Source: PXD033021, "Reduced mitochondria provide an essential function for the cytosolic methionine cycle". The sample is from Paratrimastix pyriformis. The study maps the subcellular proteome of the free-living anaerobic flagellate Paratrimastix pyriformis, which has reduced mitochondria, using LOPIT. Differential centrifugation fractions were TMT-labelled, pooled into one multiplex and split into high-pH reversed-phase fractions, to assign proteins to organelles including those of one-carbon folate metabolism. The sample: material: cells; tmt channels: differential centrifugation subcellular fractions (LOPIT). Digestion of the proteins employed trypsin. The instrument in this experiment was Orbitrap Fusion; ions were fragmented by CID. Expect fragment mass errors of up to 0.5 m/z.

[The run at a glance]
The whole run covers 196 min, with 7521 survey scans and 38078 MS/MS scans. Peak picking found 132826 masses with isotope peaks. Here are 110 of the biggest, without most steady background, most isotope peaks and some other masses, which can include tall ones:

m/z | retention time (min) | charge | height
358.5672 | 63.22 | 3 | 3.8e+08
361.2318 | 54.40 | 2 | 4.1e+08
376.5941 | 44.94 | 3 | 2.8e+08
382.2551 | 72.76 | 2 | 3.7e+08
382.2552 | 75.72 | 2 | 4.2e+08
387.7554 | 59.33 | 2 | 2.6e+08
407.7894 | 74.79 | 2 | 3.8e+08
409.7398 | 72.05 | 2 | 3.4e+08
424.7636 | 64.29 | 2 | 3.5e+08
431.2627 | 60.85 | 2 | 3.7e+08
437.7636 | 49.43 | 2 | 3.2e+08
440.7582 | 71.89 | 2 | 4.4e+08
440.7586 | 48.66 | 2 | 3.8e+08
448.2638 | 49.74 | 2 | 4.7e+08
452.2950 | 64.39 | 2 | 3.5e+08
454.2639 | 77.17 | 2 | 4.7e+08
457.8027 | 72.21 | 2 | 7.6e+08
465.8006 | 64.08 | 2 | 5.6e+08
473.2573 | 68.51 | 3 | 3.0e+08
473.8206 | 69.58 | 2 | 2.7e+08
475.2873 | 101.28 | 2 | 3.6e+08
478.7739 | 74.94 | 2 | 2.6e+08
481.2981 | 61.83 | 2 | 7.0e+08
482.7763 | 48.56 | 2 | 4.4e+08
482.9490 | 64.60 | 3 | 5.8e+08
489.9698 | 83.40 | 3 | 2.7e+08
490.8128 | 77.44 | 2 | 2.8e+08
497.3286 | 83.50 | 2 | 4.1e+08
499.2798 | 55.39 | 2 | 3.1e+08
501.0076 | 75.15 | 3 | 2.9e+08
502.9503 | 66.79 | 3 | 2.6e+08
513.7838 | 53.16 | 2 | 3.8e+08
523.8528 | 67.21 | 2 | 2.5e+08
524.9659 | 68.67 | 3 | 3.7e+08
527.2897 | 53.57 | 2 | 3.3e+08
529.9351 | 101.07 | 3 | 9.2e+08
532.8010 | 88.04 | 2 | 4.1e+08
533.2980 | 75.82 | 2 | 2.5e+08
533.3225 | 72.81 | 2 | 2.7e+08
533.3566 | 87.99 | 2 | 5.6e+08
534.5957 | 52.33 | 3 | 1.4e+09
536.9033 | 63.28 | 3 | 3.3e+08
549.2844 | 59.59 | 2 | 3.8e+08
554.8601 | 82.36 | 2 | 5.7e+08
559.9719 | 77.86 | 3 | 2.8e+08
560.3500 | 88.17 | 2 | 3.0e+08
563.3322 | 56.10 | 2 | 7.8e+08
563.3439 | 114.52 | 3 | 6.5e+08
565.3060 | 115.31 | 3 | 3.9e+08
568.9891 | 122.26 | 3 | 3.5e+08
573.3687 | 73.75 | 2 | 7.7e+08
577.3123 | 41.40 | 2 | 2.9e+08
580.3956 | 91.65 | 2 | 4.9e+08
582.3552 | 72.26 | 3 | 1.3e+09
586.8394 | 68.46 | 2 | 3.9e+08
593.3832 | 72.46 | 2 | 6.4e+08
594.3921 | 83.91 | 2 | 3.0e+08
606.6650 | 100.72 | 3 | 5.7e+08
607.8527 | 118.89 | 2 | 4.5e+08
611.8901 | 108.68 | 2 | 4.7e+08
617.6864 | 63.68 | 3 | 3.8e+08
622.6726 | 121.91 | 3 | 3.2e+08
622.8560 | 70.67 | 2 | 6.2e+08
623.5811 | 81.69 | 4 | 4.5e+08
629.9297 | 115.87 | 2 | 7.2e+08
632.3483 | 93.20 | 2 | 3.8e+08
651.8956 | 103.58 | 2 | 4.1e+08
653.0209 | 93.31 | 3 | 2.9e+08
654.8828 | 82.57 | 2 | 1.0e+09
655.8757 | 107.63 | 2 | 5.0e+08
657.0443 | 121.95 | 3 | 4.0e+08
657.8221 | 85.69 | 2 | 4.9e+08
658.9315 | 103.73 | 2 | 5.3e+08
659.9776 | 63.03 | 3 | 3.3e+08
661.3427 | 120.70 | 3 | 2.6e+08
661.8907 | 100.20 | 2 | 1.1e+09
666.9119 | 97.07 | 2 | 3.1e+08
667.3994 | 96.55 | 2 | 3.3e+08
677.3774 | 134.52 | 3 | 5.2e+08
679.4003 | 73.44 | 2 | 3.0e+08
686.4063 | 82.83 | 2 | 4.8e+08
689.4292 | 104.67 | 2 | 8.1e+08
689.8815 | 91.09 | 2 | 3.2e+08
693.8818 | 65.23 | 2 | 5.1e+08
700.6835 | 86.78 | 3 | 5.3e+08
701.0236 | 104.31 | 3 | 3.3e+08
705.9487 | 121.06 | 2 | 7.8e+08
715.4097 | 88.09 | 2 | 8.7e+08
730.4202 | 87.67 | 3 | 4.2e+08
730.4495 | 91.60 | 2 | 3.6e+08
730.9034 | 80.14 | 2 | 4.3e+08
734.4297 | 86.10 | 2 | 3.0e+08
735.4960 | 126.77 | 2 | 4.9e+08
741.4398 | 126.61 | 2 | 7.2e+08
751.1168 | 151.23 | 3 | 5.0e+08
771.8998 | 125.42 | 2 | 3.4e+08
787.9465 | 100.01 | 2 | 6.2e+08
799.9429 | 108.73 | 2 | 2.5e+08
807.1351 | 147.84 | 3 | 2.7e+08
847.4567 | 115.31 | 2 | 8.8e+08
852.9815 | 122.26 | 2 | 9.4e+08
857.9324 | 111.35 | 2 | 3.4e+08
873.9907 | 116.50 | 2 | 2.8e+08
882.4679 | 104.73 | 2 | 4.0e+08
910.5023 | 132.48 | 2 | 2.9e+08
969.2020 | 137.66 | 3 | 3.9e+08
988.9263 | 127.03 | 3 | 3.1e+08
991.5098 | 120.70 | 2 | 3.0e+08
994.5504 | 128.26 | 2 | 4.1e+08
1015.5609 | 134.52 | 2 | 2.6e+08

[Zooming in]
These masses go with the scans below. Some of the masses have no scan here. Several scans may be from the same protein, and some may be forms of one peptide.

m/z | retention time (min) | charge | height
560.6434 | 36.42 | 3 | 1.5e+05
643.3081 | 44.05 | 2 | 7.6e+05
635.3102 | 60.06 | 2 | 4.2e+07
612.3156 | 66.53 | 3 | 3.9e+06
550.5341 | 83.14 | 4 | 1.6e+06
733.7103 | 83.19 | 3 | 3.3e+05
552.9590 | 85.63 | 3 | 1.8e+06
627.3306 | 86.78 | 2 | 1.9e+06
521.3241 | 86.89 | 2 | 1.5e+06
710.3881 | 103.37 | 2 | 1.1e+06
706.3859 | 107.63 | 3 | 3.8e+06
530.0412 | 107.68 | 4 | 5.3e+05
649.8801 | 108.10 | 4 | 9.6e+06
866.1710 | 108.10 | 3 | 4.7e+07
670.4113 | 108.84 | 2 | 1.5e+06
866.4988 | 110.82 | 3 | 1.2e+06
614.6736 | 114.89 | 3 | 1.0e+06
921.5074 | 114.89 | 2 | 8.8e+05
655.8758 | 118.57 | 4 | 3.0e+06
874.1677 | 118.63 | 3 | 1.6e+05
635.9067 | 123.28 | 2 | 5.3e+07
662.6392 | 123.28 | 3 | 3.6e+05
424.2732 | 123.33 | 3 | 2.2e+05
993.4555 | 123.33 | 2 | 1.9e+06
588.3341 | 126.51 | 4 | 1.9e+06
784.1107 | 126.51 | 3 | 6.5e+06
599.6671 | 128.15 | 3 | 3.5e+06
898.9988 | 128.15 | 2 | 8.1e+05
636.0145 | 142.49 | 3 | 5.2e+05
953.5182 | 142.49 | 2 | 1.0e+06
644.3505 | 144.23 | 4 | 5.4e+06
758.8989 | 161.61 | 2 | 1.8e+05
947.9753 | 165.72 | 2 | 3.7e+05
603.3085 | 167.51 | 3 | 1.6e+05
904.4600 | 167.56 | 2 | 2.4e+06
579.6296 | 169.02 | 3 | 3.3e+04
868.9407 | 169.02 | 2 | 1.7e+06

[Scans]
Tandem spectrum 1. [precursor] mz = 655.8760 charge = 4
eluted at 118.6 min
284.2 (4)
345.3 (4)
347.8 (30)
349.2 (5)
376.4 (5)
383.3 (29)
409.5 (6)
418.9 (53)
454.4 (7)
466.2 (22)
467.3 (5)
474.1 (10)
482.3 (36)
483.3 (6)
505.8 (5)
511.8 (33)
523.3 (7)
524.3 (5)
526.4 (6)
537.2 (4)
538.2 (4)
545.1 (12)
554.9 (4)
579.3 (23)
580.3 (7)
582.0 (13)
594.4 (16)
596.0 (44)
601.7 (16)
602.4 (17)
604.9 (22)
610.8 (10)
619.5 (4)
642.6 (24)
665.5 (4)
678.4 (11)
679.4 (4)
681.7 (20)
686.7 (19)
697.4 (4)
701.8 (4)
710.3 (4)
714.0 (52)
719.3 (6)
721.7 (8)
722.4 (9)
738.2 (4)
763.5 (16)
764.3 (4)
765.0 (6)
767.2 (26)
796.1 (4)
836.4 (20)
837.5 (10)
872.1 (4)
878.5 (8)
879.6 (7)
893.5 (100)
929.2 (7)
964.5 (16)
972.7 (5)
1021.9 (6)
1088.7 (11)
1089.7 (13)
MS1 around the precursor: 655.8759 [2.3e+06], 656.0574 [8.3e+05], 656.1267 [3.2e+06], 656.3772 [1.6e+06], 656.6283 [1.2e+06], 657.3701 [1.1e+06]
Leading candidate: [TMT6plex]-DHPDAAPEK[TMT6plex]LPISLVIGAYR [almost certain]
Source protein: Aspartate aminotransferase (PAPYR_930, A0ABQ8UXL7)
Ion assignments:
345.3 → b1
347.8 → b4(2+)
383.3 → b5(2+)
418.9 → b6(2+)
466.2 → y4
482.3 → b2
483.3 → b2 isotope
511.8 → b10(3+)
545.1 → y10(2+)
579.3 → y5 or b3
582.0 → b12(3+)
596.0 → y14(3+)
601.7 → y11(2+)
610.8 → b13(3+)
678.4 → y6
679.4 → y6 isotope
681.7 → y17(3+) or b15(3+)
714.0 → y18(3+)
767.2 → b10(2+)
836.4 → b6
837.5 → b6 isotope
872.1 → b12(2+)
878.5 → y8
893.5 → y14(2+)
964.5 → y16(2+)
1088.7 → y10

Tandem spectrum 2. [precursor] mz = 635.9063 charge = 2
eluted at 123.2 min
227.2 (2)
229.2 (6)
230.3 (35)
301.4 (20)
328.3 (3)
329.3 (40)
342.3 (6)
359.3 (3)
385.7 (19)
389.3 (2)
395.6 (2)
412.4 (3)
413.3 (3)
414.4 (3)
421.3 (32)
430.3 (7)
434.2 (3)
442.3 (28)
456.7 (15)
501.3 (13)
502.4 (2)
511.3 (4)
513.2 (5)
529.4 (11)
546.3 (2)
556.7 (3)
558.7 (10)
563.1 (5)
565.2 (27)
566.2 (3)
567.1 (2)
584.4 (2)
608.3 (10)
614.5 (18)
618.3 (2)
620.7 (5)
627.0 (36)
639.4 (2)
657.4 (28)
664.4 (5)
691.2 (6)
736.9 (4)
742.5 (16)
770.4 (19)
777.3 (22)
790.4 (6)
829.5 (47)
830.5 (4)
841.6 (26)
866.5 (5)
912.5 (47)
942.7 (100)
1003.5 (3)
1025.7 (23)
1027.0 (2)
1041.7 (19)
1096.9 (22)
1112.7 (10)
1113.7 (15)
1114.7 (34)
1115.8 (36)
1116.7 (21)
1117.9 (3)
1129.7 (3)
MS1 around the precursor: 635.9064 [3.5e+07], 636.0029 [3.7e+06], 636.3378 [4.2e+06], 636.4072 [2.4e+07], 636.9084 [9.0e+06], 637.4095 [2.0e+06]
Leading candidate: [TMT6plex]-VLSQLAALAR [almost certain]
Source protein: Aspartate aminotransferase (PAPYR_930, A0ABQ8UXL7)
Ion assignments:
229.2 → y2-NH3
301.4 → a1
329.3 → b1
342.3 → y3-NH3
359.3 → y3
412.4 → y4-H2O
413.3 → y4-NH3
430.3 → y4
442.3 → b2
501.3 → y5
502.4 → y5 isotope
511.3 → b3-H2O
529.4 → b3
614.5 → y6
627.0 → precursor-H2O(2+)
639.4 → b4-H2O
657.4 → b4
742.5 → y7
770.4 → b5
829.5 → y8
830.5 → y8 isotope
841.6 → b6
912.5 → b7
942.7 → y9
1025.7 → b8

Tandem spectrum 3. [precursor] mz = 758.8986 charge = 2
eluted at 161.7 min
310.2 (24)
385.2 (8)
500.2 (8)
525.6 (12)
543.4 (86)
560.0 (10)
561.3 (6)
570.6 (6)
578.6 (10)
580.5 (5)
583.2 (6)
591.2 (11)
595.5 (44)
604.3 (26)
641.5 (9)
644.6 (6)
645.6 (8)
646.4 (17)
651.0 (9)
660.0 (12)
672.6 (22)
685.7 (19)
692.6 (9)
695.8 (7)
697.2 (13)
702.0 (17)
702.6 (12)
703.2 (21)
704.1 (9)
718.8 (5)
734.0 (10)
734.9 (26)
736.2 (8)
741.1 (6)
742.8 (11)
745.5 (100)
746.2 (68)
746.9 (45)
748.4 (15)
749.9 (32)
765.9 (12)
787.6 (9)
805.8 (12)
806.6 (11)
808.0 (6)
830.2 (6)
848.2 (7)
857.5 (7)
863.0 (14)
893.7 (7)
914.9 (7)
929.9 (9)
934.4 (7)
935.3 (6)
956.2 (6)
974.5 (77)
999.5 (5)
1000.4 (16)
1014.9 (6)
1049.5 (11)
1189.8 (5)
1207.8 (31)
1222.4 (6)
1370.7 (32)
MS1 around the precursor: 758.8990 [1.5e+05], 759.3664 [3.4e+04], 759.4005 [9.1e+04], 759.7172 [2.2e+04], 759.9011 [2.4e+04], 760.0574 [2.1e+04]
Leading candidate: [TMT6plex]-TLVPFFDSAYQ [almost certain]
Source protein: Aspartate aminotransferase (PAPYR_930, A0ABQ8UXL7)
Ion assignments:
310.2 → y2
543.4 → b3
583.2 → y5
749.9 → precursor-H2O(2+)
787.6 → b5
974.5 → y8
1189.8 → b9-H2O
1207.8 → b9
1370.7 → b10

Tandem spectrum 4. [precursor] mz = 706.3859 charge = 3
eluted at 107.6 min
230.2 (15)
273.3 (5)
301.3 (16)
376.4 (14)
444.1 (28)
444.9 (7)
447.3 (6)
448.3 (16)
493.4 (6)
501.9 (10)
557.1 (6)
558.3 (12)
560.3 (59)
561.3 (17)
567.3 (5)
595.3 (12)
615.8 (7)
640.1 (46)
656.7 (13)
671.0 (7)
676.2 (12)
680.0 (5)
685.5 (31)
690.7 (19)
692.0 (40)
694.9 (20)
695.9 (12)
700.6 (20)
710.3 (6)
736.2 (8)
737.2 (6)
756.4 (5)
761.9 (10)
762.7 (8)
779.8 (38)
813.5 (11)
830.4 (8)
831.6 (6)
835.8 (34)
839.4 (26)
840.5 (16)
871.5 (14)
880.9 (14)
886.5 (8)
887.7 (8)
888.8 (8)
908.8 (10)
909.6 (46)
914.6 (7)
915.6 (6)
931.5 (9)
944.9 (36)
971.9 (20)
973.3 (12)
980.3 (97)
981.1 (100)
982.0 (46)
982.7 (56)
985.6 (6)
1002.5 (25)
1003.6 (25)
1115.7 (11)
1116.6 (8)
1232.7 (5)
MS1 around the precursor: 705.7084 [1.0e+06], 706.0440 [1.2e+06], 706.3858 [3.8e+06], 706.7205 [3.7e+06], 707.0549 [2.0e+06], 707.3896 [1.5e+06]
Leading candidate: [TMT6plex]-AFFDEYLATGGRPSK[TMT6plex] [almost certain]
Source protein: Uncharacterized protein (PAPYR_3698, A0ABQ8UQI1)
Ion assignments:
273.3 → a1
301.3 → b1
376.4 → y1
448.3 → b2
501.9 → y8(2+) or b6(2+)
558.3 → y9(2+) or b7(2+)
560.3 → y3
561.3 → y3 isotope
567.3 → a3
595.3 → b3
640.1 → y10(2+)
700.6 → precursor-H2O(3+)
710.3 → b4
756.4 → y5-NH3
761.9 → y12(2+)
779.8 → b12(2+)
813.5 → y6-NH3
830.4 → y6
835.8 → y13(2+)
839.4 → b5
840.5 → b5 isotope
871.5 → b14(2+)
908.8 → y14(2+)
914.6 → y7-NH3
931.5 → y7
985.6 → y8-NH3
1002.5 → b6 or y8
1115.7 → y9
1116.6 → y9 isotope

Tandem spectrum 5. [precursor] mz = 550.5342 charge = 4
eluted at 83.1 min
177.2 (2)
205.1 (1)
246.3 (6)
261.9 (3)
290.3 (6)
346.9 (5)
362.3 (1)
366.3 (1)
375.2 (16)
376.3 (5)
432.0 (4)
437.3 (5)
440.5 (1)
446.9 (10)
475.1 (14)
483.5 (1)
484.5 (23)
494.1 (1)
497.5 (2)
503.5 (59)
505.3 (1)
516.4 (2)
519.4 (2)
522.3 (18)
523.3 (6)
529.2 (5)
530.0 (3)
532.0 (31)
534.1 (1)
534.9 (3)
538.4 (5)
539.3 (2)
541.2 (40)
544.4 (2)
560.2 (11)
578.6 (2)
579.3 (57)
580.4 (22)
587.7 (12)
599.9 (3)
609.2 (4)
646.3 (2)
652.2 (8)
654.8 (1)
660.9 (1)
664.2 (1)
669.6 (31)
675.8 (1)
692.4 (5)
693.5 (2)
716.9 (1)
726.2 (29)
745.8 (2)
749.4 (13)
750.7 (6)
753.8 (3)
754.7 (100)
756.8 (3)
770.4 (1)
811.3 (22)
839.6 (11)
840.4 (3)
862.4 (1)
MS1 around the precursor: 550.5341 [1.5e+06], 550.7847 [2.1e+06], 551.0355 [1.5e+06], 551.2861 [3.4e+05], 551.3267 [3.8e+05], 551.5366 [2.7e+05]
Leading candidate: [TMT6plex]-IEDGQGHHAYIGLGFEAR [almost certain]
Source protein: Adaptin ear-binding coat-associated protein 1 (PAPYR_9915, A0ABQ8U8V8)
Ion assignments:
246.3 → y2
290.3 → y5(2+)
346.9 → y6(2+)
375.2 → y3
376.3 → y3 isotope
446.9 → b10(3+)
484.5 → b11(3+)
503.5 → b12(3+)
522.3 → y4
523.3 → y4 isotope
541.2 → b13(3+)
560.2 → b14(3+)
579.3 → y5
580.4 → y5 isotope
587.7 → b9(2+)
652.2 → b16(3+)
669.6 → b10(2+)
692.4 → y6
693.5 → y6 isotope
726.2 → b11(2+)
749.4 → y7
754.7 → b12(2+)
811.3 → b13(2+) or b6-H2O
839.6 → b14(2+)

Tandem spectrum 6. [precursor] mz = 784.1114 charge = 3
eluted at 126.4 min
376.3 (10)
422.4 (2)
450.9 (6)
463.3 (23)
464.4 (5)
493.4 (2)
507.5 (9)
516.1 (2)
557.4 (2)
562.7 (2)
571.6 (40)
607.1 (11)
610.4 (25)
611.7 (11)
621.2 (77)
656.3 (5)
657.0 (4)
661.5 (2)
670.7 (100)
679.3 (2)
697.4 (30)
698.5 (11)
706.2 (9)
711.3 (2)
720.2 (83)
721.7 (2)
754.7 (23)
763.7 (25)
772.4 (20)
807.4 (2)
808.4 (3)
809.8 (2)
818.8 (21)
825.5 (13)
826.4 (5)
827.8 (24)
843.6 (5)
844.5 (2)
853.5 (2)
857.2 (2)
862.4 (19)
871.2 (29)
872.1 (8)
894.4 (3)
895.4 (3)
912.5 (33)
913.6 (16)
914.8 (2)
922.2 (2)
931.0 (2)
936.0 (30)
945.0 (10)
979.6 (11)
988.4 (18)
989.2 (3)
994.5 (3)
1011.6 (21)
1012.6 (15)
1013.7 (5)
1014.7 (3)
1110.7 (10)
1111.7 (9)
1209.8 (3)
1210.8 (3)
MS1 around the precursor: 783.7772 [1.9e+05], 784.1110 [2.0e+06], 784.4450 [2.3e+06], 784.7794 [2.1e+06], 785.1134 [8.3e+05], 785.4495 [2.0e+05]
Leading candidate: [TMT6plex]-LFTDHGLQVVVSQSFSK[TMT6plex] [almost certain]
Source protein: Aspartate aminotransferase (PAPYR_930, A0ABQ8UXL7)
Ion assignments:
376.3 → y1
422.4 → b5(2+)
450.9 → b6(2+)
463.3 → y2
464.4 → y2 isotope
507.5 → b7(2+)
571.6 → b8(2+)
610.4 → y3
621.2 → b9(2+) or y15(3+)
670.7 → b10(2+)
697.4 → y4
698.5 → y4 isotope
720.2 → b11(2+)
754.7 → y12(2+) or b12-H2O(2+)
763.7 → b12(2+)
808.4 → y5-NH3
825.5 → y5
826.4 → y5 isotope
827.8 → b13(2+)
843.6 → b5
844.5 → b5 isotope
862.4 → b14-NH3(2+) or b14-H2O(2+)
871.2 → b14(2+)
894.4 → y6-H2O
912.5 → y6
913.6 → y6 isotope
936.0 → b15-NH3(2+) or b15-H2O(2+)
945.0 → b15(2+)
988.4 → b16(2+)
994.5 → y7-NH3
1011.6 → y7
1012.6 → y7 isotope
1110.7 → y8
1111.7 → y8 isotope
1209.8 → y9
1210.8 → y9 isotope

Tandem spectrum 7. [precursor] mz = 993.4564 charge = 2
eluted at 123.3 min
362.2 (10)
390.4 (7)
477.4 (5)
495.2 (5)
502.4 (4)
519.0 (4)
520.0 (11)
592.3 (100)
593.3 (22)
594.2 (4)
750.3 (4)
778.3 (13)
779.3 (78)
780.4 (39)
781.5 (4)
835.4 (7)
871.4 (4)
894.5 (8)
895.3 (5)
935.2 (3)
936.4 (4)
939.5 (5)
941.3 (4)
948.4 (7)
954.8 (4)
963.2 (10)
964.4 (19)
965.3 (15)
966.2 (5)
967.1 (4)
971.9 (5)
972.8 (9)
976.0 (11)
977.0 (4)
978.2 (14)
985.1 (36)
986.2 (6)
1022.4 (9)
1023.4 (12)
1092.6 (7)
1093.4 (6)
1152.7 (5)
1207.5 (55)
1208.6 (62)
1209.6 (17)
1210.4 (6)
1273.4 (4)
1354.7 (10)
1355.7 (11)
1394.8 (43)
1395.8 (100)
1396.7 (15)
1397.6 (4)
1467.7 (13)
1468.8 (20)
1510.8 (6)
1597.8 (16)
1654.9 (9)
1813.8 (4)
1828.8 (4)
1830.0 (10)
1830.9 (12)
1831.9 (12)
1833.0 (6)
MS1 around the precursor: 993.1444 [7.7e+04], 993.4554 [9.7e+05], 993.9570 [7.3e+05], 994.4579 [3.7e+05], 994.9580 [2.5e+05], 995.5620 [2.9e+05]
Leading candidate: [TMT6plex]-C[Carbamidomethyl]SDWGEQDFIWTGR [almost certain]
Source protein: Adaptin ear-binding coat-associated protein 1 (PAPYR_9915, A0ABQ8U8V8)
Ion assignments:
362.2 → a1
390.4 → b1
477.4 → b2
502.4 → y4-NH3
592.3 → b3
593.3 → b3 isotope
750.3 → a4
778.3 → b4
779.3 → y6
780.4 → y6 isotope
835.4 → b5
894.5 → y7
936.4 → a6
964.4 → b6
965.3 → b6 isotope
1022.4 → y8
1092.6 → b7
1093.4 → b7 isotope
1207.5 → b8
1208.6 → y10
1209.6 → y10 isotope
1354.7 → b9
1355.7 → b9 isotope
1394.8 → y11
1467.7 → b10

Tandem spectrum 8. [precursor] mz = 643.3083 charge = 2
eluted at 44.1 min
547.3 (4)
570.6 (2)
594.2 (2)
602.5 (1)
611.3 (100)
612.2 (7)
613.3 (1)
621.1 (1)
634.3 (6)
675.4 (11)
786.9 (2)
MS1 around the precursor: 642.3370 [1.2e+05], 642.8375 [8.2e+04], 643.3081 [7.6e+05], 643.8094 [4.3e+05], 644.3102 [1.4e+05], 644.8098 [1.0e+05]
Leading candidate: [TMT6plex]-GC[Carbamidomethyl]LDTM[Oxidation]TSR [about even]
Source protein: Aspartate aminotransferase (PAPYR_930, A0ABQ8UXL7), if the peptide is right
Ion assignments:
611.3 → y5
612.2 → y5 isotope
634.3 → precursor-H2O(2+)
675.4 → b4

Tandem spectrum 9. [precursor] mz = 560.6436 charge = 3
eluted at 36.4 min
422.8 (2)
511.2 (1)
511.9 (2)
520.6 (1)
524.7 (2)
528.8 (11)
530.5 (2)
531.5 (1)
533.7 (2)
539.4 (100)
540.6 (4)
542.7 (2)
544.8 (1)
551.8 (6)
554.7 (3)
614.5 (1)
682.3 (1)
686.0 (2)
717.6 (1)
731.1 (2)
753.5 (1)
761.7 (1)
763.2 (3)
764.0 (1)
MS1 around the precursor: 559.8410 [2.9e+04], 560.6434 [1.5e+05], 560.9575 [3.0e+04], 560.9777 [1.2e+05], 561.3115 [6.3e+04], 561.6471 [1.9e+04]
Leading candidate: [TMT6plex]-K[TMT6plex]QEM[Oxidation]AETAAAR [highly likely]
Source protein: Uncharacterized protein (PAPYR_10554, A0ABQ8UAL5)
Ion assignments:
554.7 → precursor-H2O(3+)

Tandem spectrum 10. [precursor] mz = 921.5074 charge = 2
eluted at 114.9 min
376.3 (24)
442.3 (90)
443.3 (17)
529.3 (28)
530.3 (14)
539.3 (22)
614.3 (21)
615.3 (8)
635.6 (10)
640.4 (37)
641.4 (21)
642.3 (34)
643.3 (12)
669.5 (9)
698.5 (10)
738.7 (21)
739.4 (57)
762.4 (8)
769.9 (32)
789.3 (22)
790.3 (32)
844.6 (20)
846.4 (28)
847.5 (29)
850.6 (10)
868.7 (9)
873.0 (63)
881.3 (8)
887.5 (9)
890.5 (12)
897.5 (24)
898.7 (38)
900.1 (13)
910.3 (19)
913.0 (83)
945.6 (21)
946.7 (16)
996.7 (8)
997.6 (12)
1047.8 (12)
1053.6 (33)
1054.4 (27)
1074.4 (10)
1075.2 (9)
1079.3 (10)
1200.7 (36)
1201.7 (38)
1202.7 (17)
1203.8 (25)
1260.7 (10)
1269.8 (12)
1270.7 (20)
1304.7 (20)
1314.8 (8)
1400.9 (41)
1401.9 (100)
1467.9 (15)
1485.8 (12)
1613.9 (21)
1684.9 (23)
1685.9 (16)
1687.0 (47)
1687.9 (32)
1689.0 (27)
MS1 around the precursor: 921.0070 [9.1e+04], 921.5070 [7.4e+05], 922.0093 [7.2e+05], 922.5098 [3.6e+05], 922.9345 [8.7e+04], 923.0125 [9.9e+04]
Leading candidate: [TMT6plex]-PDSIFGVQETYK[TMT6plex] [almost certain]
Source protein: Aspartate aminotransferase (PAPYR_930, A0ABQ8UXL7)
Ion assignments:
376.3 → y1
442.3 → b2
443.3 → b2 isotope
529.3 → b3
539.3 → y2
640.4 → y3
642.3 → b4
643.3 → b4 isotope
789.3 → b5
846.4 → b6
897.5 → y5
945.6 → b7
996.7 → y6
1053.6 → y7
1054.4 → y7 isotope
1200.7 → y8
1202.7 → b9
1400.9 → y10

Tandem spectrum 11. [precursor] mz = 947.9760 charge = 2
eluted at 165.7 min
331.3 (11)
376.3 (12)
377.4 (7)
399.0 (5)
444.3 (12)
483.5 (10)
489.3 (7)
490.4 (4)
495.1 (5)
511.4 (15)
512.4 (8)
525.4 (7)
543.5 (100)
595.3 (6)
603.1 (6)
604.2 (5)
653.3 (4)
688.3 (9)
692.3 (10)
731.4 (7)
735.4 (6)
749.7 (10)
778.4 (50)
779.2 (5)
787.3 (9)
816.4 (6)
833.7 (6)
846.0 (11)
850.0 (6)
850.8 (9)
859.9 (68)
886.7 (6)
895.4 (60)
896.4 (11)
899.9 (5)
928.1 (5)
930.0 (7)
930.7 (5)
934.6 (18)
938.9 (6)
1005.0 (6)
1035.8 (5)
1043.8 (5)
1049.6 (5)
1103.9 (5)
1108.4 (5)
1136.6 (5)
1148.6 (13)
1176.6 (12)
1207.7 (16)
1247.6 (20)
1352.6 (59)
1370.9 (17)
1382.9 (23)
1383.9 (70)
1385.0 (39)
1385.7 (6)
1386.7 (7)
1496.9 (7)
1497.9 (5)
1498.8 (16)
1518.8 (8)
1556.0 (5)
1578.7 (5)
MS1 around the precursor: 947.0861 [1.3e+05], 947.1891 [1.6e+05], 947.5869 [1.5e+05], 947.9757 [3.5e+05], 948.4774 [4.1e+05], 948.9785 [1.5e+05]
Against scan 3, this peptide measures about 378.15 Da heavier. Recurring here: scan 3's b3, b9 and b10. Moved by the same mass: scan 3's y2 to 688.3 (y6 here), y8 to 1352.6 (y12 here).
Leading candidate: [TMT6plex]-TLVPFFDSAYQGYAS [almost certain]
Source protein: Aspartate aminotransferase (PAPYR_930, A0ABQ8UXL7)
Ion assignments:
331.3 → b1
444.3 → b2
543.5 → b3
688.3 → y6
934.6 → b6
1049.6 → b7
1108.4 → y10
1136.6 → b8
1207.7 → b9
1352.6 → y12
1370.9 → b10
1498.8 → b11
1556.0 → b12

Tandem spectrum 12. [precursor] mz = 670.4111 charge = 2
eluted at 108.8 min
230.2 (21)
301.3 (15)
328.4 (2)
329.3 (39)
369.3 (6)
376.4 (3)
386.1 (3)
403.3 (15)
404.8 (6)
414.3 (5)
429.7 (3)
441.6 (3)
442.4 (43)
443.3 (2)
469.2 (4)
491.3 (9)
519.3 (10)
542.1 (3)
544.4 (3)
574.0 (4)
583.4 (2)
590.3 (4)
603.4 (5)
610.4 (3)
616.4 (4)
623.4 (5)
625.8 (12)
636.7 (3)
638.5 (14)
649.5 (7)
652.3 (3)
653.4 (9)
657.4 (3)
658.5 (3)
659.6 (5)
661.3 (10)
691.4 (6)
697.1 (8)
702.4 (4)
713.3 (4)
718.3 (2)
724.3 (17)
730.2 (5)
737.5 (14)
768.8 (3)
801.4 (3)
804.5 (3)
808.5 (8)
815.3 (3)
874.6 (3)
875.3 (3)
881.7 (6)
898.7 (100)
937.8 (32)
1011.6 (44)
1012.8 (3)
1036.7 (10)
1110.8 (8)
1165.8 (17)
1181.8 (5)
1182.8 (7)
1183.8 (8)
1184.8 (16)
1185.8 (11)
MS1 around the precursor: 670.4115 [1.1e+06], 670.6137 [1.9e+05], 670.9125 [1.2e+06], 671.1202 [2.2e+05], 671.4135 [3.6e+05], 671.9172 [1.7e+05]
Leading candidate: [TMT6plex]-VLPVVAEVER [almost certain]
Source protein: Aspartate aminotransferase (PAPYR_930, A0ABQ8UXL7)
Ion assignments:
301.3 → a1
329.3 → b1
403.3 → y3
414.3 → a2
442.4 → b2
443.3 → b2 isotope
603.4 → y5
610.4 → a4
638.5 → b4
661.3 → precursor-H2O(2+)
702.4 → y6
737.5 → b5
801.4 → y7
808.5 → b6
898.7 → y8
937.8 → b7
1011.6 → y9
1036.7 → b8
1165.8 → b9

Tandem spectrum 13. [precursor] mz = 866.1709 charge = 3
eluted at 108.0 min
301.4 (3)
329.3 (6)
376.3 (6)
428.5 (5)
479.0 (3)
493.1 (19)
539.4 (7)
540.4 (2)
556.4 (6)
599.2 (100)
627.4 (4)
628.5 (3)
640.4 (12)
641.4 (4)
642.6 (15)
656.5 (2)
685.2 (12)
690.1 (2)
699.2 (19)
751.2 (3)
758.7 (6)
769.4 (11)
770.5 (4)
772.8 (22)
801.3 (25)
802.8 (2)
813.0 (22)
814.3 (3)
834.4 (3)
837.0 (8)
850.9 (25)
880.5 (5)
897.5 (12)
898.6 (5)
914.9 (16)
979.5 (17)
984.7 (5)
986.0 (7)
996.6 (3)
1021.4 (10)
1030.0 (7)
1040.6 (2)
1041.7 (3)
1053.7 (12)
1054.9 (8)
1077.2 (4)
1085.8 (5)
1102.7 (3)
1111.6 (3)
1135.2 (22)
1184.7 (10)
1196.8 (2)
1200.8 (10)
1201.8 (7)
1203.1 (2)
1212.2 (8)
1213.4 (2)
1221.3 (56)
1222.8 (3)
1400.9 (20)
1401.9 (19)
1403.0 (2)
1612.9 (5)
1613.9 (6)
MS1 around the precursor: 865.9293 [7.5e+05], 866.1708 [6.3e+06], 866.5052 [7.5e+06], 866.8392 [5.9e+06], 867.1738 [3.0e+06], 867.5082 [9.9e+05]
Relative to scan 10, the neutral mass is about 754.49 Da heavier. Recurring here: that scan's y1, y3, y5, y6, y7, y8 and y10. Shifted by that mass: scan 10's b2 to 1196.8 (b7 here).
Leading candidate: [TMT6plex]-VVQAK[TMT6plex]PDSIFGVQETYK[TMT6plex] [almost certain]
Source protein: Aspartate aminotransferase (PAPYR_930, A0ABQ8UXL7)
Ion assignments:
301.4 → a1
329.3 → b1
376.3 → y1
428.5 → b2
493.1 → b5(2+)
556.4 → b3
599.2 → b7(2+)
627.4 → b4
640.4 → y3
641.4 → y3 isotope
642.6 → b8(2+)
690.1 → b9-H2O(2+)
699.2 → b9(2+)
758.7 → y11(2+)
769.4 → y4
770.5 → y4 isotope
772.8 → b10(2+)
801.3 → b11(2+)
850.9 → b12(2+)
880.5 → y5-NH3
897.5 → y5
898.6 → y5 isotope
914.9 → b13(2+)
979.5 → y6-NH3 or b14(2+)
984.7 → b5
996.6 → y6
1021.4 → y14(2+)
1053.7 → y7
1196.8 → b7
1200.8 → y8
1201.8 → y8 isotope
1400.9 → y10
1401.9 → y10 isotope
1612.9 → y12
1613.9 → y12 isotope

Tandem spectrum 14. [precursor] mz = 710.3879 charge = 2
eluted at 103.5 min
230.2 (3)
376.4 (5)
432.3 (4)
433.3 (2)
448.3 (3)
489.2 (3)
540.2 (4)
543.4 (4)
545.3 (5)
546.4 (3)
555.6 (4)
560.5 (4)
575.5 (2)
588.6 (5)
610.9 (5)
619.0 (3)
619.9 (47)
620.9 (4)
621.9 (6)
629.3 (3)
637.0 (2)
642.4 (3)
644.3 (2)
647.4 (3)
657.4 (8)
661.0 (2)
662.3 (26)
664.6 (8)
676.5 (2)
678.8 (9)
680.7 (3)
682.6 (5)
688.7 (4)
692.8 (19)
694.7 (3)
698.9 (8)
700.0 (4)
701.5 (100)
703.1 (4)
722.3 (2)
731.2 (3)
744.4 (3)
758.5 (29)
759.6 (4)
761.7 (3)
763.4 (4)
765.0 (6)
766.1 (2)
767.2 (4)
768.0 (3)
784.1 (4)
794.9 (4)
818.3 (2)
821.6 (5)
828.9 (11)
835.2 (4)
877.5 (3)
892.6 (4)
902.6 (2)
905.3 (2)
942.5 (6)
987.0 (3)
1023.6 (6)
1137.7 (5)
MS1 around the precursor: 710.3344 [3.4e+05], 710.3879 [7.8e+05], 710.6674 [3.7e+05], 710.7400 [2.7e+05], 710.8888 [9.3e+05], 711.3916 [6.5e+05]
Leading candidate: no reliable match

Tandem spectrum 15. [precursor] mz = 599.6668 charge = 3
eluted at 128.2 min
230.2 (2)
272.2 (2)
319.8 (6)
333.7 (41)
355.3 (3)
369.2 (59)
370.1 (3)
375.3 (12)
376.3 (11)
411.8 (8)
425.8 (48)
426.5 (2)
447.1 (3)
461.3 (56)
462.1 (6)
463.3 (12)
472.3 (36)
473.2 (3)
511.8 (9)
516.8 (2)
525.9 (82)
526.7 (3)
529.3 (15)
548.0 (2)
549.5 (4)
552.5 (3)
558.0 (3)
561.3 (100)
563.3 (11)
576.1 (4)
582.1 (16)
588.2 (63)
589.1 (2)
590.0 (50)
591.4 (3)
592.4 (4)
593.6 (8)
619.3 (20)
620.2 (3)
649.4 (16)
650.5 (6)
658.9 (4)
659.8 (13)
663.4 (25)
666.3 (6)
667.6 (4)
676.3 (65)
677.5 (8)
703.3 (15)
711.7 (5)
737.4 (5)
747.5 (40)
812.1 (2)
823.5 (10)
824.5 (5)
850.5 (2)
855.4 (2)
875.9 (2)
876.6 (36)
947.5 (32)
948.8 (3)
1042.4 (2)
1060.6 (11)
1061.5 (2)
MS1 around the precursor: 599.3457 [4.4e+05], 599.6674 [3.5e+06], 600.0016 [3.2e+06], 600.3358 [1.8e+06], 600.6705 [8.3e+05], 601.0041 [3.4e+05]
Leading candidate: [TMT6plex]-DLAHALAEAGFPSLR [almost certain]
Source protein: Uncharacterized protein (PAPYR_3698, A0ABQ8UQI1)
Ion assignments:
333.7 → b4(2+)
369.2 → b5(2+)
375.3 → y3
425.8 → b6(2+)
461.3 → b7(2+)
472.3 → y4
473.2 → y4 isotope
525.9 → b8(2+)
529.3 → b3
561.3 → b9(2+)
590.0 → b10(2+)
619.3 → y5
620.2 → y5 isotope
649.4 → b4-NH3
650.5 → b4-NH3 isotope
663.4 → b11(2+)
666.3 → b4
676.3 → y6
677.5 → y6 isotope
737.4 → b5
747.5 → y7
812.1 → b14(2+)
850.5 → b6
876.6 → y8
947.5 → y9
1060.6 → y10
1061.5 → y10 isotope

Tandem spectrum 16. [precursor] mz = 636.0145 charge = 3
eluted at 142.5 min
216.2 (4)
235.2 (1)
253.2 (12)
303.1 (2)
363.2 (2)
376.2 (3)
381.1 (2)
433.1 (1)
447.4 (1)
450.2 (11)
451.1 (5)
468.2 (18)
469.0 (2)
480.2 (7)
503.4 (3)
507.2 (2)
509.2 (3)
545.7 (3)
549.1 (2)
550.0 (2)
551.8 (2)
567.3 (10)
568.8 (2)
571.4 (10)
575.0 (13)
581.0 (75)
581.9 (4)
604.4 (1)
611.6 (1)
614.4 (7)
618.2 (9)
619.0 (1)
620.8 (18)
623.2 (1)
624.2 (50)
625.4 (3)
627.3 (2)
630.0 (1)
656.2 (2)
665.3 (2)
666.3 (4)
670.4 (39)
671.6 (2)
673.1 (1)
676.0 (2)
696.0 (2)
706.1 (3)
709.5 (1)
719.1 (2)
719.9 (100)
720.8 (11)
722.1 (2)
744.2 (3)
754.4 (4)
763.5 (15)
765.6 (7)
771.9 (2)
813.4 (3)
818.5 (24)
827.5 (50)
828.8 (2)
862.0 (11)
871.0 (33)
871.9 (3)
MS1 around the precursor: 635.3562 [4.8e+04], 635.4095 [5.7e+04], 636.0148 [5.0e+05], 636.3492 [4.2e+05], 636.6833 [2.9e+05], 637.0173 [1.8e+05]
Against scan 6, the neutral mass is about 444.29 Da lighter. Recurring here: that scan's b8(2+), b10(2+), b11(2+), b12(2+), b13(2+) and b14(2+). Moved by the same mass: that scan's y4 to 253.2 (y2 here), y6 to 468.2 (y4 here), y7 to 567.3 (y5 here), y8 to 666.3 (y6 here), y9 to 765.6 (y7 here).
Leading candidate: [TMT6plex]-LFTDHGLQVVVSQSF [almost certain]
Source protein: Aspartate aminotransferase (PAPYR_930, A0ABQ8UXL7)
Ion assignments:
253.2 → y2
363.2 → y3-H2O
450.2 → y4-H2O
468.2 → y4
469.0 → y4 isotope
567.3 → y5
571.4 → b8(2+)
620.8 → b9(2+)
666.3 → y6
670.4 → b10(2+)
719.9 → b11(2+)
763.5 → b12(2+)
765.6 → y7
818.5 → b13-H2O(2+)
827.5 → b13(2+)
862.0 → b14-H2O(2+)
871.0 → b14(2+)

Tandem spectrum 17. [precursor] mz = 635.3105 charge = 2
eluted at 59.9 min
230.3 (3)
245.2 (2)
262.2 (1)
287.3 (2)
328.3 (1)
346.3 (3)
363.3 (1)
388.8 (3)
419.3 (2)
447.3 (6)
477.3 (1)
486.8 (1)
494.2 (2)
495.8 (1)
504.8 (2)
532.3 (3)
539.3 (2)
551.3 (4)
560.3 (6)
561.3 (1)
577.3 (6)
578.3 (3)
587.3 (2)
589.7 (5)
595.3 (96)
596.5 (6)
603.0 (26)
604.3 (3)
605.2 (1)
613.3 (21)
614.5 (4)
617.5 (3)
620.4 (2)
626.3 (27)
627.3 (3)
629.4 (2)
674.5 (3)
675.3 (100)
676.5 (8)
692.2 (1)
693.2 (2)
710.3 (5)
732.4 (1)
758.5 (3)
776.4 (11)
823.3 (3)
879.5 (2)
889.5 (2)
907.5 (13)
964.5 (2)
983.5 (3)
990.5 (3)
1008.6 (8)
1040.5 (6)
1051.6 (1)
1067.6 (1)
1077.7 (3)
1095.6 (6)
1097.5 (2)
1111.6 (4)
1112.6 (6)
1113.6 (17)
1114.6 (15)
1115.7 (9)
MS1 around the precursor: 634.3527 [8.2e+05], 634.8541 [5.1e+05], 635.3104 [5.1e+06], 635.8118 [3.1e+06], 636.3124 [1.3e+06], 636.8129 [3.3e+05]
Leading candidate: [TMT6plex]-GC[Carbamidomethyl]LDTMTSR [almost certain]
Source protein: Aspartate aminotransferase (PAPYR_930, A0ABQ8UXL7)
Ion assignments:
346.3 → y3-NH3
419.3 → a2
447.3 → b2
532.3 → a3
560.3 → b3
561.3 → b3 isotope
577.3 → y5-H2O
595.3 → y5
626.3 → precursor-H2O(2+)
675.3 → b4
676.5 → b4 isotope
710.3 → y6
758.5 → b5-H2O
776.4 → b5
823.3 → y7
879.5 → a6
889.5 → b6-H2O
907.5 → b6
983.5 → y8
990.5 → b7-H2O
1008.6 → b7
1095.6 → b8

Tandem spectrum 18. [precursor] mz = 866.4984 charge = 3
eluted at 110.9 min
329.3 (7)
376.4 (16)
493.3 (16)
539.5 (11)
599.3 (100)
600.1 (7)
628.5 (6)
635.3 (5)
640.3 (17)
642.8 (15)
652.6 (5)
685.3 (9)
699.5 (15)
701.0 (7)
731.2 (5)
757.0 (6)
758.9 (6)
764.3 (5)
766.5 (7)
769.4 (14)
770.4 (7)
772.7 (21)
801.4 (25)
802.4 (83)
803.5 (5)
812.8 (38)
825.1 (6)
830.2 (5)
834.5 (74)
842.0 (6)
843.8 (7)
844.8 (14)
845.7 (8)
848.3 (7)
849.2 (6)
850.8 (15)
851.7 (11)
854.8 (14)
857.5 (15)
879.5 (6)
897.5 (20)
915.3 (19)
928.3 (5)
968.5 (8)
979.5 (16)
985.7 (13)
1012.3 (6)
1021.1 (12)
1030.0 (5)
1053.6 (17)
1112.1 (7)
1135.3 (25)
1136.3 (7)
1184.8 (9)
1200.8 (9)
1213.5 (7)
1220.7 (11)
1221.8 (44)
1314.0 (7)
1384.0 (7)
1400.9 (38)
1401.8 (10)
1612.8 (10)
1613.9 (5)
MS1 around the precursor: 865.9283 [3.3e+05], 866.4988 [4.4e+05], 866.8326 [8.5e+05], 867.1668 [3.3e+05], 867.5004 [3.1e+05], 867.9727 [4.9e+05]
Relative to scan 13, this peptide measures about 0.98 Da heavier. The peaks in common include scan 13's y1, y3, y4, y5, y7, y8, y10 and y12.
Leading candidate: [TMT6plex]-VVQ[Deamidated]AK[TMT6plex]PDSIFGVQETYK[TMT6plex] [highly likely]
Source protein: Aspartate aminotransferase (PAPYR_930, A0ABQ8UXL7)
Ion assignments:
329.3 → b1
376.4 → y1
493.3 → b5(2+)
539.5 → y2
599.3 → b7(2+)
628.5 → b4
640.3 → y3
642.8 → b8(2+)
699.5 → b9(2+)
701.0 → y10(2+)
769.4 → y4
770.4 → y4 isotope
772.7 → b10(2+)
801.4 → b11(2+)
842.0 → b12-H2O(2+)
850.8 → b12(2+)
879.5 → y5-H2O
897.5 → y5
915.3 → b13(2+)
979.5 → b14(2+) or y6-NH3
985.7 → b5 or y13(2+)
1012.3 → y14-H2O(2+)
1021.1 → y14(2+) or b15-H2O(2+)
1030.0 → b15(2+)
1053.6 → y7
1135.3 → y16(2+)
1200.8 → y8
1314.0 → y9
1400.9 → y10
1401.8 → y10 isotope
1612.8 → y12
1613.9 → y12 isotope

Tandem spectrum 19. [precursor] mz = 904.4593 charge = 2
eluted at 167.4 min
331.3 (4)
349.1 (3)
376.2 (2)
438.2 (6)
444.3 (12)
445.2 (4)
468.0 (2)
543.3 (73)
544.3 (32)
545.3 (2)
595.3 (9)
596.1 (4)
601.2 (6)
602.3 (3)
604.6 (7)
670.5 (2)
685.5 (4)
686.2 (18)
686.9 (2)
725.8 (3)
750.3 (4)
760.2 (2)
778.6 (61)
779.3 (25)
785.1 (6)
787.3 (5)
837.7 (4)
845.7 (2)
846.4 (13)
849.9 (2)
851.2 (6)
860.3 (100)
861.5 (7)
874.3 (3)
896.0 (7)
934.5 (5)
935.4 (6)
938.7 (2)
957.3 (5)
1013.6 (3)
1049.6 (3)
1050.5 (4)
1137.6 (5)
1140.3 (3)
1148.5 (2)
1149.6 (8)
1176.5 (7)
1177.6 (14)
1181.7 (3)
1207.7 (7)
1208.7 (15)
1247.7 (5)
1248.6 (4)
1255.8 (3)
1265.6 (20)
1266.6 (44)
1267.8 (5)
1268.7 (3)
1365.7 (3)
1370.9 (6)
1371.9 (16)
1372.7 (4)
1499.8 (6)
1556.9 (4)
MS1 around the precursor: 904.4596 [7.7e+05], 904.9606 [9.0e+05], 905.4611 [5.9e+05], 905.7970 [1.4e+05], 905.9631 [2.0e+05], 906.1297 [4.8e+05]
Relative to scan 11, the neutral mass is about 87.03 Da lighter. The peaks in common include scan 11's b1, b2, b3, b6, b7 and b9. Shifted by that mass: scan 11's y6 to 601.2 (y5 here), y12 to 1265.6 (y11 here).
Leading candidate: [TMT6plex]-TLVPFFDSAYQGYA [almost certain]
Source protein: Aspartate aminotransferase (PAPYR_930, A0ABQ8UXL7)
Ion assignments:
331.3 → b1
438.2 → y4
444.3 → b2
445.2 → b2 isotope
543.3 → b3
544.3 → b3 isotope
601.2 → y5
934.5 → b6
1049.6 → b7
1207.7 → b9
1265.6 → y11

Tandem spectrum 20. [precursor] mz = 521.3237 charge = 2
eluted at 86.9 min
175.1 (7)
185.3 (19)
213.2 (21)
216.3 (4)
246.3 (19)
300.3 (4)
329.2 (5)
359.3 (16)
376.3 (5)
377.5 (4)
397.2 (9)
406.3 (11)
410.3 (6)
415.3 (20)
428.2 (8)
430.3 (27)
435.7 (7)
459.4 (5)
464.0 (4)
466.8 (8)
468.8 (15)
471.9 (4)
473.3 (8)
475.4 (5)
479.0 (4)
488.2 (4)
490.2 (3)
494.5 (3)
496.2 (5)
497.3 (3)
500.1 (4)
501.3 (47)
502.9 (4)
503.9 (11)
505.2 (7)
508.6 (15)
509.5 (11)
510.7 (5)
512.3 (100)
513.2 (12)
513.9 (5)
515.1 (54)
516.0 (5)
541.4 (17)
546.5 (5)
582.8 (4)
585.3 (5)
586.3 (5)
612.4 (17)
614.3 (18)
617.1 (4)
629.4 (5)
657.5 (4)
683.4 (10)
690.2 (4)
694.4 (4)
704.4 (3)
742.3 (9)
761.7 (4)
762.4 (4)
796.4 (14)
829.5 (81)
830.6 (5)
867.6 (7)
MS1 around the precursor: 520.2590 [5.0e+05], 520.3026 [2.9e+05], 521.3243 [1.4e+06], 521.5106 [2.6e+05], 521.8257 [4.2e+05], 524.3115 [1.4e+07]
Compared with scan 2, the neutral mass is about 229.17 Da lighter. The peaks in common include scan 2's y3, y4, y5, y6, y7 and y8. Moved by the same mass: scan 2's b2 to 213.2, b3 to 300.3, b4 to 428.2, b5 to 541.4, b6 to 612.4.
Leading candidate: VLSQLAALAR [almost certain]
Source protein: Aspartate aminotransferase (PAPYR_930, A0ABQ8UXL7)
Ion assignments:
175.1 → y1
213.2 → b2
246.3 → y2
300.3 → b3
359.3 → y3
406.3 → y8-H2O(2+)
410.3 → b4-H2O
415.3 → y8(2+)
428.2 → b4
430.3 → y4
501.3 → y5
512.3 → precursor-H2O(2+)
541.4 → b5
612.4 → b6
614.3 → y6
683.4 → b7
742.3 → y7
796.4 → b8
829.5 → y8
830.6 → y8 isotope
867.6 → b9

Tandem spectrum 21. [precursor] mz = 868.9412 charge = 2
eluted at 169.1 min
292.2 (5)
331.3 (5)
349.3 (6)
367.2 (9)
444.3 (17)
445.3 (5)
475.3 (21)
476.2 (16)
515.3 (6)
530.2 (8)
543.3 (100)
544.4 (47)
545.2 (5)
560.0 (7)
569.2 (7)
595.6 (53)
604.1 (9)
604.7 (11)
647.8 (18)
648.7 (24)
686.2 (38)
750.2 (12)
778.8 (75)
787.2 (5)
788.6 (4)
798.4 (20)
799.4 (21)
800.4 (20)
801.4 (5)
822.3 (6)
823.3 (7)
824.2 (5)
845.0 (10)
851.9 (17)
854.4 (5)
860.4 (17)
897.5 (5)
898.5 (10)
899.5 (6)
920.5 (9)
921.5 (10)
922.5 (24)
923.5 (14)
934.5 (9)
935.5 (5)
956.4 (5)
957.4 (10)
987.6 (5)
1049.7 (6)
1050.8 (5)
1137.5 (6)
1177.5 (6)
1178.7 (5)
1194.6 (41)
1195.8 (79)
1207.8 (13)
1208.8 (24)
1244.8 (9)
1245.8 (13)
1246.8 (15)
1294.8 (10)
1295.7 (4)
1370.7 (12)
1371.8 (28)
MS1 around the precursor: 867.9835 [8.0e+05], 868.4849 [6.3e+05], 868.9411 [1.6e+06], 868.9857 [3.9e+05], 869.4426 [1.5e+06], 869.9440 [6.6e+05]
Compared with scan 19, this peptide measures about 71.04 Da lighter. Recurring here: that scan's b1, b2, b3, b6, b7 and b9. Shifted by that mass: that scan's y4 to 367.2 (y3 here), y5 to 530.2 (y4 here), y11 to 1194.6 (y10 here).
Leading candidate: [TMT6plex]-TLVPFFDSAYQGY [almost certain]
Source protein: Aspartate aminotransferase (PAPYR_930, A0ABQ8UXL7)
Ion assignments:
331.3 → b1
349.3 → y3-H2O
367.2 → y3
444.3 → b2
445.3 → b2 isotope
515.3 → a3
530.2 → y4
543.3 → b3
544.4 → b3 isotope
934.5 → b6
935.5 → b6 isotope
1049.7 → b7
1177.5 → y10-NH3
1178.7 → y10-NH3 isotope
1194.6 → y10
1207.8 → b9
1370.7 → b10

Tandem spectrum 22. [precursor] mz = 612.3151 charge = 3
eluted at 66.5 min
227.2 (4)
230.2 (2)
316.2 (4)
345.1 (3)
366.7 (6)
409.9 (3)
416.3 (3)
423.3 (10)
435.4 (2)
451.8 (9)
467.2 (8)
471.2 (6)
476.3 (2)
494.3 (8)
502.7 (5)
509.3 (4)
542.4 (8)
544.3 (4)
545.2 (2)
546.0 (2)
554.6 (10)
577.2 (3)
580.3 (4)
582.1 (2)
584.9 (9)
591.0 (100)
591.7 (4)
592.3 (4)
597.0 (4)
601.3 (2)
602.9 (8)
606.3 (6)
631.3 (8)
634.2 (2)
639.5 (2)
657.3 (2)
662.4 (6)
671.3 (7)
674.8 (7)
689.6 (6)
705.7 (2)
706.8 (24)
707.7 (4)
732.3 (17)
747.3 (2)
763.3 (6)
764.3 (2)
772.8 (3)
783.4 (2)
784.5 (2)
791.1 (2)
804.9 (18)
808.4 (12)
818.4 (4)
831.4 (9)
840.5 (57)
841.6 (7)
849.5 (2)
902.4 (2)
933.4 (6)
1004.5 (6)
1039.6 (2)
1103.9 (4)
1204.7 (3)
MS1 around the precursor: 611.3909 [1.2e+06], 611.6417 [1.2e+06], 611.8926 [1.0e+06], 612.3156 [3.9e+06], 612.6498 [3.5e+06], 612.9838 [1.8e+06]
Leading candidate: [TMT6plex]-VAAAM[Oxidation]EDAVTHAPVAH [almost certain]
Source protein: Aspartate aminotransferase (PAPYR_930, A0ABQ8UXL7)
Ion assignments:
227.2 → y2
416.3 → y8(2+)
423.3 → y4
451.8 → y9(2+)
467.2 → b7(2+)
476.3 → y5-H2O
494.3 → y5
509.3 → y10(2+)
542.4 → b4
602.9 → b10(2+)
631.3 → y6
689.6 → b5
706.8 → b12(2+)
732.3 → y7
804.9 → b14(2+)
818.4 → b6
831.4 → y8
840.5 → b15(2+)
902.4 → y9
933.4 → b7
1004.5 → b8
1204.7 → b10

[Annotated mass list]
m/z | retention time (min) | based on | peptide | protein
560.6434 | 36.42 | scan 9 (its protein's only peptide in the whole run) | [TMT6plex]-K[TMT6plex]QEM[Oxidation]AETAAAR | Uncharacterized protein (A0ABQ8UAL5) (rests on one peptide)
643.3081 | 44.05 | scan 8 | [TMT6plex]-GC[Carbamidomethyl]LDTM[Oxidation]TSR (uncertain) | Aspartate aminotransferase (A0ABQ8UXL7), if the peptide is right
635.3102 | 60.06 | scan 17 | [TMT6plex]-GC[Carbamidomethyl]LDTMTSR | Aspartate aminotransferase (A0ABQ8UXL7)
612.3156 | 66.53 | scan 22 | [TMT6plex]-VAAAM[Oxidation]EDAVTHAPVAH | Aspartate aminotransferase (A0ABQ8UXL7)
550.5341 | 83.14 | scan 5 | [TMT6plex]-IEDGQGHHAYIGLGFEAR | Adaptin ear-binding coat-associated protein 1 (A0ABQ8U8V8)
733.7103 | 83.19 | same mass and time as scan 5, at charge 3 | [TMT6plex]-IEDGQGHHAYIGLGFEAR | Adaptin ear-binding coat-associated protein 1 (A0ABQ8U8V8)
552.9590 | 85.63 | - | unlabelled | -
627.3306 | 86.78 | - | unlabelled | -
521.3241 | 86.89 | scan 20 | VLSQLAALAR | Aspartate aminotransferase (A0ABQ8UXL7)
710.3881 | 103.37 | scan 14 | unlabelled | -
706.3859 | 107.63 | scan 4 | [TMT6plex]-AFFDEYLATGGRPSK[TMT6plex] | Uncharacterized protein (A0ABQ8UQI1)
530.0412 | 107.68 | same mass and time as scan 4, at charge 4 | [TMT6plex]-AFFDEYLATGGRPSK[TMT6plex] | Uncharacterized protein (A0ABQ8UQI1)
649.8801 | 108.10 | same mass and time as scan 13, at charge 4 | [TMT6plex]-VVQAK[TMT6plex]PDSIFGVQETYK[TMT6plex] | Aspartate aminotransferase (A0ABQ8UXL7)
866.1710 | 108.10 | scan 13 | [TMT6plex]-VVQAK[TMT6plex]PDSIFGVQETYK[TMT6plex] | Aspartate aminotransferase (A0ABQ8UXL7)
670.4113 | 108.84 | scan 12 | [TMT6plex]-VLPVVAEVER | Aspartate aminotransferase (A0ABQ8UXL7)
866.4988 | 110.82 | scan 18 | [TMT6plex]-VVQ[Deamidated]AK[TMT6plex]PDSIFGVQETYK[TMT6plex] | Aspartate aminotransferase (A0ABQ8UXL7)
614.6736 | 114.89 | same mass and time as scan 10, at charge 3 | [TMT6plex]-PDSIFGVQETYK[TMT6plex] | Aspartate aminotransferase (A0ABQ8UXL7)
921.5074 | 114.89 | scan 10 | [TMT6plex]-PDSIFGVQETYK[TMT6plex] | Aspartate aminotransferase (A0ABQ8UXL7)
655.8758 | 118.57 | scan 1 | [TMT6plex]-DHPDAAPEK[TMT6plex]LPISLVIGAYR | Aspartate aminotransferase (A0ABQ8UXL7)
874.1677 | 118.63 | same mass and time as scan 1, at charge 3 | [TMT6plex]-DHPDAAPEK[TMT6plex]LPISLVIGAYR | Aspartate aminotransferase (A0ABQ8UXL7)
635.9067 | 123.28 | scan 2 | [TMT6plex]-VLSQLAALAR | Aspartate aminotransferase (A0ABQ8UXL7)
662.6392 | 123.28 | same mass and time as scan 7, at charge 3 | [TMT6plex]-C[Carbamidomethyl]SDWGEQDFIWTGR | Adaptin ear-binding coat-associated protein 1 (A0ABQ8U8V8)
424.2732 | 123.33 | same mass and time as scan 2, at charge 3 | [TMT6plex]-VLSQLAALAR | Aspartate aminotransferase (A0ABQ8UXL7)
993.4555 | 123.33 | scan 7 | [TMT6plex]-C[Carbamidomethyl]SDWGEQDFIWTGR | Adaptin ear-binding coat-associated protein 1 (A0ABQ8U8V8)
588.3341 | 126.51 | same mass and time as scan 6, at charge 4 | [TMT6plex]-LFTDHGLQVVVSQSFSK[TMT6plex] | Aspartate aminotransferase (A0ABQ8UXL7)
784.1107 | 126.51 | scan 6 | [TMT6plex]-LFTDHGLQVVVSQSFSK[TMT6plex] | Aspartate aminotransferase (A0ABQ8UXL7)
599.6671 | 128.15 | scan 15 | [TMT6plex]-DLAHALAEAGFPSLR | Uncharacterized protein (A0ABQ8UQI1)
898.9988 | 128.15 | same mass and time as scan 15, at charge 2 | [TMT6plex]-DLAHALAEAGFPSLR | Uncharacterized protein (A0ABQ8UQI1)
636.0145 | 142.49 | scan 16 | [TMT6plex]-LFTDHGLQVVVSQSF | Aspartate aminotransferase (A0ABQ8UXL7)
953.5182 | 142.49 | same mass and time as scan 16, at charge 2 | [TMT6plex]-LFTDHGLQVVVSQSF | Aspartate aminotransferase (A0ABQ8UXL7)
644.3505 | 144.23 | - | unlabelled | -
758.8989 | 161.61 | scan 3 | [TMT6plex]-TLVPFFDSAYQ | Aspartate aminotransferase (A0ABQ8UXL7)
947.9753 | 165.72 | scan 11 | [TMT6plex]-TLVPFFDSAYQGYAS | Aspartate aminotransferase (A0ABQ8UXL7)
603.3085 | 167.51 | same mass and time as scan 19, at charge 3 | [TMT6plex]-TLVPFFDSAYQGYA | Aspartate aminotransferase (A0ABQ8UXL7)
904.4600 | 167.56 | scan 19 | [TMT6plex]-TLVPFFDSAYQGYA | Aspartate aminotransferase (A0ABQ8UXL7)
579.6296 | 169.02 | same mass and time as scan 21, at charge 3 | [TMT6plex]-TLVPFFDSAYQGY | Aspartate aminotransferase (A0ABQ8UXL7)
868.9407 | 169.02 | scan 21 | [TMT6plex]-TLVPFFDSAYQGY | Aspartate aminotransferase (A0ABQ8UXL7)

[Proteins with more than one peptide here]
- Scans 1, 2, 3, 6, 10, 11, 12, 13, 16, 17, 18, 19, 20, 21 and 22: 13 peptides of Aspartate aminotransferase (PAPYR_930, A0ABQ8UXL7). These scans cover residues 7-23, 35-54, 62-71, 217-231, 243-259, 284-293, 322-330 and 401-416 of its 416 residues. Scan 8 may belong here too.
- Scans 4 and 15: 2 peptides of Uncharacterized protein (PAPYR_3698, A0ABQ8UQI1). These scans cover residues 90-104 and 295-309 of its 430 residues.
- Scans 5 and 7: 2 peptides of Adaptin ear-binding coat-associated protein 1 (PAPYR_9915, A0ABQ8U8V8). These scans cover residues 34-47 and 97-114 of its 244 residues.